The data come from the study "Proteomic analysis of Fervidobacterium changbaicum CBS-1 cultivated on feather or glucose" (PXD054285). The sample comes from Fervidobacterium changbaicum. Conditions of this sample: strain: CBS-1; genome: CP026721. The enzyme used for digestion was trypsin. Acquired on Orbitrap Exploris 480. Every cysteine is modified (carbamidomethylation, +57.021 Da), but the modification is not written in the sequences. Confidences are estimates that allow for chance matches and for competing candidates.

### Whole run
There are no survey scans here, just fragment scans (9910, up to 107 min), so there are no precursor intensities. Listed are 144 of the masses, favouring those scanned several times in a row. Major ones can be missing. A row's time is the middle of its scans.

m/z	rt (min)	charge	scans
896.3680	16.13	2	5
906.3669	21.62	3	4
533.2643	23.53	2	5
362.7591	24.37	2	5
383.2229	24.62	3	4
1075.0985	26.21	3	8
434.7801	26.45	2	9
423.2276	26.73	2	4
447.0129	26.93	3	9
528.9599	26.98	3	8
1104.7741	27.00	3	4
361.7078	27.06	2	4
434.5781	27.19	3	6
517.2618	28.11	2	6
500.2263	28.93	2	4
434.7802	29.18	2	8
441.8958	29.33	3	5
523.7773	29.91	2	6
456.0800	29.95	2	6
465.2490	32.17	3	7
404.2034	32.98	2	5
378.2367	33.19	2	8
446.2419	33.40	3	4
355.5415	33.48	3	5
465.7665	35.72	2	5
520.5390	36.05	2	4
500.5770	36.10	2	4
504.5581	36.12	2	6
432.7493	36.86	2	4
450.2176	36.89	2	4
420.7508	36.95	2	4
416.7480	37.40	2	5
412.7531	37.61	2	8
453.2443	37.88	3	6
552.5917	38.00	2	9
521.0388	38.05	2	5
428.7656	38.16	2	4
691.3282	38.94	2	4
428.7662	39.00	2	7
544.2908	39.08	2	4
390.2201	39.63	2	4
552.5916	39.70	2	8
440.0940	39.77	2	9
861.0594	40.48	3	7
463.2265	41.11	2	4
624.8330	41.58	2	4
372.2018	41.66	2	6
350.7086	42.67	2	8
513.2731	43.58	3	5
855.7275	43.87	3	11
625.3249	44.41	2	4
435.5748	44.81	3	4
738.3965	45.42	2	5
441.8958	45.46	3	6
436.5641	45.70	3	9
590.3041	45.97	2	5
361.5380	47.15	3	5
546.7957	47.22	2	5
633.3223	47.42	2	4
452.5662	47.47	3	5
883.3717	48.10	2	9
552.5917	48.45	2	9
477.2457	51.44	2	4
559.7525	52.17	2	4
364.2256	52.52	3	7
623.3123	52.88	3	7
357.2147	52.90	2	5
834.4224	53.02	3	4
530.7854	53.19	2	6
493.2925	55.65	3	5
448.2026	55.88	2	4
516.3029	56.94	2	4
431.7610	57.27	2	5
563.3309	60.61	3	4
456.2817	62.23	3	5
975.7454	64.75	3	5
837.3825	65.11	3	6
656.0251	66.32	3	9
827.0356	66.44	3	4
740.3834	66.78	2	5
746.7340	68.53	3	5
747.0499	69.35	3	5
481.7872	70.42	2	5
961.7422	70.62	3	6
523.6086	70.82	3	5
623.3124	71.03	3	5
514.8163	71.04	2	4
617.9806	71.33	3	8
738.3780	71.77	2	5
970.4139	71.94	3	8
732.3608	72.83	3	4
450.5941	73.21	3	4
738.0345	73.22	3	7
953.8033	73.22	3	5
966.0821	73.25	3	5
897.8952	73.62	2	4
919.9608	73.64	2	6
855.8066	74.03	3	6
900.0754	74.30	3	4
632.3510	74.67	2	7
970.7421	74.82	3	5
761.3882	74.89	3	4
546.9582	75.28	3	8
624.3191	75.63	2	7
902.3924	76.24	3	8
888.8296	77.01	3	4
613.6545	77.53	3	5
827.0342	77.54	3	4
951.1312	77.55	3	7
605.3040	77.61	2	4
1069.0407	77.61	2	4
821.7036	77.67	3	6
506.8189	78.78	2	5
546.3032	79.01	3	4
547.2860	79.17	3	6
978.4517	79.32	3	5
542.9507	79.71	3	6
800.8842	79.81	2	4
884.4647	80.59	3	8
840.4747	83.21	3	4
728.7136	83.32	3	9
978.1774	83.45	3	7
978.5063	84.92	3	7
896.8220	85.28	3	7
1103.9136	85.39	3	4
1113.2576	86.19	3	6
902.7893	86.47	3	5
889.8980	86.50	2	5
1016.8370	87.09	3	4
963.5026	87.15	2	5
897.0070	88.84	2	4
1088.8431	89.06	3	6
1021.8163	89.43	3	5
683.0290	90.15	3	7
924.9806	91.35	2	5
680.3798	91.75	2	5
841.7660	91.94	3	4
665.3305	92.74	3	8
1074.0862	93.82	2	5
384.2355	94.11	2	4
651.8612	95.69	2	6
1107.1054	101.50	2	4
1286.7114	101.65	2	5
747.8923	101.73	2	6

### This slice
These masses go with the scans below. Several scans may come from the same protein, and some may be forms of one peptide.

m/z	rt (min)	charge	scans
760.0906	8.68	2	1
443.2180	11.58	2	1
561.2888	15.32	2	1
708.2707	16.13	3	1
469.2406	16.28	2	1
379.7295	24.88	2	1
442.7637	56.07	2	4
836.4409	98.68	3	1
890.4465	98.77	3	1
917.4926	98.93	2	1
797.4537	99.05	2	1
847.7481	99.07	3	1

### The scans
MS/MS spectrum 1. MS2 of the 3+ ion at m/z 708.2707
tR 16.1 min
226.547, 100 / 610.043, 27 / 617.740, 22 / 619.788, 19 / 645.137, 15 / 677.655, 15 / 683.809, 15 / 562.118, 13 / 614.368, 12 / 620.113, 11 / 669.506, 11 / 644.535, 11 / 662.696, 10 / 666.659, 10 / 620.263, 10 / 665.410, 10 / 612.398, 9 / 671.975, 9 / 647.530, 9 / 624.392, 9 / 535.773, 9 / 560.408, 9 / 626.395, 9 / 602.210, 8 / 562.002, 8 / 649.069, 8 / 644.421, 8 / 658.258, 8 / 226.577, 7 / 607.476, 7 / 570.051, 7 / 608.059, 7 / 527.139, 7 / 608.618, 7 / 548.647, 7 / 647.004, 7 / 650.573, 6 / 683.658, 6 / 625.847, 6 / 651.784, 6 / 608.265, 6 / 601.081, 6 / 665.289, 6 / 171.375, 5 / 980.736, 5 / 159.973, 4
Plausible peptides: unknown

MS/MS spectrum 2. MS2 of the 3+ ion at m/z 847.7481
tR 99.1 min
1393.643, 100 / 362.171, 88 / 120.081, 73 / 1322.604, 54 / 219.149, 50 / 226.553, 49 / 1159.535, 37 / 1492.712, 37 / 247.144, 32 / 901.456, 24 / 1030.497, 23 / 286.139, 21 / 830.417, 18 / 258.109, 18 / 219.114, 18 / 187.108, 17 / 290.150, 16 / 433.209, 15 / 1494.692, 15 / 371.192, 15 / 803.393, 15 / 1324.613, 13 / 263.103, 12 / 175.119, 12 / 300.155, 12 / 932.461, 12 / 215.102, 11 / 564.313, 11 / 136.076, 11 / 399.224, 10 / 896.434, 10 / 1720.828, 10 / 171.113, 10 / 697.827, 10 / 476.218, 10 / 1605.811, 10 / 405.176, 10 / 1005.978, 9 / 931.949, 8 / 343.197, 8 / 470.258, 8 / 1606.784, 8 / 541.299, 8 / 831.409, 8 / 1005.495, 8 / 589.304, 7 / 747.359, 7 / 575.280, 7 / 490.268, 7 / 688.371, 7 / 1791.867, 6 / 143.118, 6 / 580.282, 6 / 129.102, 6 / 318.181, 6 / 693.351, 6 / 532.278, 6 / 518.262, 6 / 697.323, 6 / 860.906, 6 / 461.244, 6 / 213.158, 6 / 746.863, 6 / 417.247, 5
Plausible peptides: {"VFDVAFAADLVAYEEAHEFLER": 0.99}
Peak identities: {"1393.643": "y11", "362.171": "b3", "120.081": "Imm-F", "1322.604": "y10", "219.149": "a2", "1159.535": "y9", "1492.712": "y12", "247.144": "b2", "901.456": "y7", "1030.497": "y8", "286.139": "int. DVA", "830.417": "y6", "258.109": "int. AAD", "219.114": "int. AF", "187.108": "int. DV-28", "290.150": "int. AFA", "433.209": "int. FDVA", "371.192": "int. AADL", "803.393": "y13^2", "263.103": "int. FD", "175.119": "y1", "300.155": "int. ADL", "215.102": "int. DV", "564.313": "y4", "136.076": "Imm-Y", "399.224": "int. ADLV", "896.434": "y15^2", "1720.828": "y14", "171.113": "int. VA", "697.827": "y11^2 isotope", "1605.811": "y13", "405.176": "int. FAAD", "931.949": "y16^2", "1005.495": "y17^2", "747.359": "y12^2 isotope", "1791.867": "y15", "143.118": "int. VA-28", "580.282": "y9^2", "318.181": "int. VAF", "693.351": "y5", "532.278": "b5", "697.323": "y11^2", "860.906": "y14^2", "461.244": "b4", "213.158": "int. LV", "746.863": "y12^2", "417.247": "y3"}

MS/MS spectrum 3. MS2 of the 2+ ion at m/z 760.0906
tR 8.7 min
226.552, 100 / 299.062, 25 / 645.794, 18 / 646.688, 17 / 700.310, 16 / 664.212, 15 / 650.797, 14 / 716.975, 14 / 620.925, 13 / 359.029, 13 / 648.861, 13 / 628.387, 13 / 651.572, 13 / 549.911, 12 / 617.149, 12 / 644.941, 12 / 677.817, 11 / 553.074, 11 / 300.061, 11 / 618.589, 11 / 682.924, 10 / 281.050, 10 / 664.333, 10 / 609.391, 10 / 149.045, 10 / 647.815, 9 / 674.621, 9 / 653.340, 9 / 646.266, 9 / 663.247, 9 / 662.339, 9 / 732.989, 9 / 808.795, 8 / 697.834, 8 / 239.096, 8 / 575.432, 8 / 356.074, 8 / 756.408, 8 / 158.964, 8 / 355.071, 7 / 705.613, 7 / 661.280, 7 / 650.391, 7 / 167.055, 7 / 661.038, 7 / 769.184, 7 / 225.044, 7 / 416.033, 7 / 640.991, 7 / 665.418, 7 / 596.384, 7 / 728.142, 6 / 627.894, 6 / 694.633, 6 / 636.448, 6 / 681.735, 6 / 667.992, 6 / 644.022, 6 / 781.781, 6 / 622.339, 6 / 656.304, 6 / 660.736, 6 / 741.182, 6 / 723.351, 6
Plausible peptides: no confident match

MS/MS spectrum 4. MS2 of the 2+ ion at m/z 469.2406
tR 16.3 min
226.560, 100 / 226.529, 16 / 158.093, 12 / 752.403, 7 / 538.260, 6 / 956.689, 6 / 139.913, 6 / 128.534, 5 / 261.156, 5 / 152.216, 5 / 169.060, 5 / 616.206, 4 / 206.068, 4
Plausible peptides: {"NATIYNNK": 0.90}
Peak identities: {"158.093": "a2", "752.403": "y6", "538.260": "y4", "261.156": "y2", "169.060": "b2-17"}

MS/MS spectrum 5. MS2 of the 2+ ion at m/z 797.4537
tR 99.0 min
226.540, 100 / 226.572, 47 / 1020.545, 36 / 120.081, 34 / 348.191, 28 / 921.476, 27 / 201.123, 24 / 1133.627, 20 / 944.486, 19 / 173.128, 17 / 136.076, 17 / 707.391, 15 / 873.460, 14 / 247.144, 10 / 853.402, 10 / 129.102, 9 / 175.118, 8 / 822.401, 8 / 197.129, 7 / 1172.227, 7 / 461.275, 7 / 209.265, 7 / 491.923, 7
Plausible peptides: {"TVFLIVVDFGVGTAR": 0.99}
Peak identities: {"1020.545": "y10", "120.081": "Imm-F", "348.191": "b3", "921.476": "y9", "201.123": "b2", "1133.627": "y11", "173.128": "a2", "247.144": "int. VF", "175.118": "y1", "822.401": "y8", "461.275": "b4"}

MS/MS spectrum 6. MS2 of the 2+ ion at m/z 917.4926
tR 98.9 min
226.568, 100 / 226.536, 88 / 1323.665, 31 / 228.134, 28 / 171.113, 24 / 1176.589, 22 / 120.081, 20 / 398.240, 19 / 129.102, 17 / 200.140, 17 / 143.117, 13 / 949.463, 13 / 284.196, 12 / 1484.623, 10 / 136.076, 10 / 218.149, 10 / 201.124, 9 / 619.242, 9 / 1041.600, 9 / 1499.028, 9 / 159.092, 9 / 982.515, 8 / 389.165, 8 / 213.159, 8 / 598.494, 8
Plausible peptides: {"AVLNIFGGITDCLEIAK": 0.90}
Peak identities: {"1323.665": "y12", "228.134": "int. GGI", "171.113": "b2", "1176.589": "y11", "120.081": "Imm-F", "398.240": "b4", "129.102": "y1-18", "200.140": "y2-18", "143.117": "a2", "949.463": "y8", "284.196": "b3", "218.149": "y2", "201.124": "y2-17"}

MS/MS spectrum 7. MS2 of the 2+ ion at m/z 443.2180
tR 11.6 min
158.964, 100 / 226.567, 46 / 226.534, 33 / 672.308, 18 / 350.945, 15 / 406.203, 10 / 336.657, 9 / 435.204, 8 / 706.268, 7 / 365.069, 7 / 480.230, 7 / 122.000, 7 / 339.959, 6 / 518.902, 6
Plausible peptides: {"GRHESGSR": 0.90}
Peak identities: {"672.308": "y6", "406.203": "y4", "336.657": "y6^2", "480.230": "b4"}

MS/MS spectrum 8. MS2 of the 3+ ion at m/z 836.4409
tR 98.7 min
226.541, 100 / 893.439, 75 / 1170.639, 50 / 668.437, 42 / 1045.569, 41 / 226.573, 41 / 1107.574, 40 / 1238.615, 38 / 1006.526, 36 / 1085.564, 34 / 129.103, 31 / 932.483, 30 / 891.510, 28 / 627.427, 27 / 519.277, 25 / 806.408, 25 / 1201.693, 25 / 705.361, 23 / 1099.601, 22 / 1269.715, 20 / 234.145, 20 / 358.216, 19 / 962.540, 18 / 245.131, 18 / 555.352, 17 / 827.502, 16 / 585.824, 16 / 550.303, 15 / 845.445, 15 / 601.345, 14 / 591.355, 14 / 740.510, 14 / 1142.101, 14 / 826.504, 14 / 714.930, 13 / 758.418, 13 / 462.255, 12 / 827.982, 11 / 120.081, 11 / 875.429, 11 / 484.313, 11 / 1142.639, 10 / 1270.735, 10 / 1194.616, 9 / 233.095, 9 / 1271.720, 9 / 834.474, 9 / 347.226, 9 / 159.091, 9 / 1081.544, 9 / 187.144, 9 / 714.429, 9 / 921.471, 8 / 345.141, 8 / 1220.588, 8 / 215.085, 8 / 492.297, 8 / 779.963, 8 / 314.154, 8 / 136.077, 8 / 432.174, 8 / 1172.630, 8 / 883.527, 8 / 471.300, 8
Plausible peptides: {"KLEIAISAGTDAVMTLSTWGDLSK": 0.99}
Peak identities: {"893.439": "y8", "1170.639": "b12", "668.437": "b6", "1107.574": "y10", "1238.615": "y11", "1006.526": "y9", "129.103": "y1-18", "519.277": "y5", "806.408": "y7", "705.361": "y6", "1099.601": "b11", "1269.715": "b13", "234.145": "y2", "555.352": "b5", "585.824": "b12^2", "550.303": "b11^2", "826.504": "b8", "462.255": "y4", "875.429": "y8-18", "484.313": "b4", "1142.639": "a12", "233.095": "int. MT", "347.226": "y3", "159.091": "Imm-W", "345.141": "int. AGTD", "1220.588": "y11-18", "215.085": "int. MT-18", "883.527": "b9"}

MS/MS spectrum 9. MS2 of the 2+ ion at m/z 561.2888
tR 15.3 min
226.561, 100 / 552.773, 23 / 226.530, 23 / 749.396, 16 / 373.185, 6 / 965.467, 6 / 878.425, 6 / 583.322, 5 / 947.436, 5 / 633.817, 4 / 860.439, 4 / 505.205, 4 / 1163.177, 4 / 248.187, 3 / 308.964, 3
Plausible peptides: not identified

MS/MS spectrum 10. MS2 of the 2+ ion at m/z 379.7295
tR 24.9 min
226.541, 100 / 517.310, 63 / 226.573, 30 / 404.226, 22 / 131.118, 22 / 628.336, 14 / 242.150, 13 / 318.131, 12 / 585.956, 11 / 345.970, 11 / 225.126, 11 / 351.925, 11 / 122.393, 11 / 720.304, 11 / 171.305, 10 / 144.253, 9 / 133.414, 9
Plausible peptides: not identified

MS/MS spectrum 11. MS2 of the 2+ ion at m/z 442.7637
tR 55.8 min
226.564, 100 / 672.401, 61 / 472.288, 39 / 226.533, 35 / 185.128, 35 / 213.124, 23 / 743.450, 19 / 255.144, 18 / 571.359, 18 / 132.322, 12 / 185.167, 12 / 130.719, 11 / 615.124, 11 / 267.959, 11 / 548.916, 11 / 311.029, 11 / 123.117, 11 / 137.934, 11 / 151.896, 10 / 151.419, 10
Plausible peptides: none found

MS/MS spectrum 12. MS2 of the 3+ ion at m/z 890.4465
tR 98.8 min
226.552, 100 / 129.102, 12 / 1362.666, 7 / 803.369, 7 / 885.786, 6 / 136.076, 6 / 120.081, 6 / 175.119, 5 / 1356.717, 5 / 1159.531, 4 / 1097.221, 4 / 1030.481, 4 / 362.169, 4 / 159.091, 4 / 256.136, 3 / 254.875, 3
Against scan 2, this peptide measures about 128.10 Da heavier. Shared peaks include that scan's y1, y8 and y9.
Plausible peptides: {"KVFDVAFAADLVAYEEAHEFLER": 0.60, "none of these": 0.40}
Peak identities: {"136.076": "Imm-Y", "120.081": "Imm-F", "175.119": "y1", "1159.531": "y9", "1030.481": "y8"}

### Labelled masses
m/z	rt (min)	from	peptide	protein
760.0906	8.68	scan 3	unlabelled	-
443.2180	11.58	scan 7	GRHESGSR	HRNR of Homo sapiens, a contaminant
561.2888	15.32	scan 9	unlabelled	-
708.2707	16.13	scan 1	unlabelled	-
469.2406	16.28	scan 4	NATIYNNK	ABC transporter substrate-binding protein (A0ABX5QQA2)
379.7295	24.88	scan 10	unlabelled	-
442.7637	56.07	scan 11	unlabelled	-
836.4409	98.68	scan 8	KLEIAISAGTDAVMTLSTWGDLSK	-
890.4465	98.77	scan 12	KVFDVAFAADLVAYEEAHEFLER (uncertain)	-
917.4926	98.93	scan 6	AVLNIFGGITDCLEIAK	-
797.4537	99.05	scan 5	TVFLIVVDFGVGTAR	-
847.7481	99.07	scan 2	VFDVAFAADLVAYEEAHEFLER	-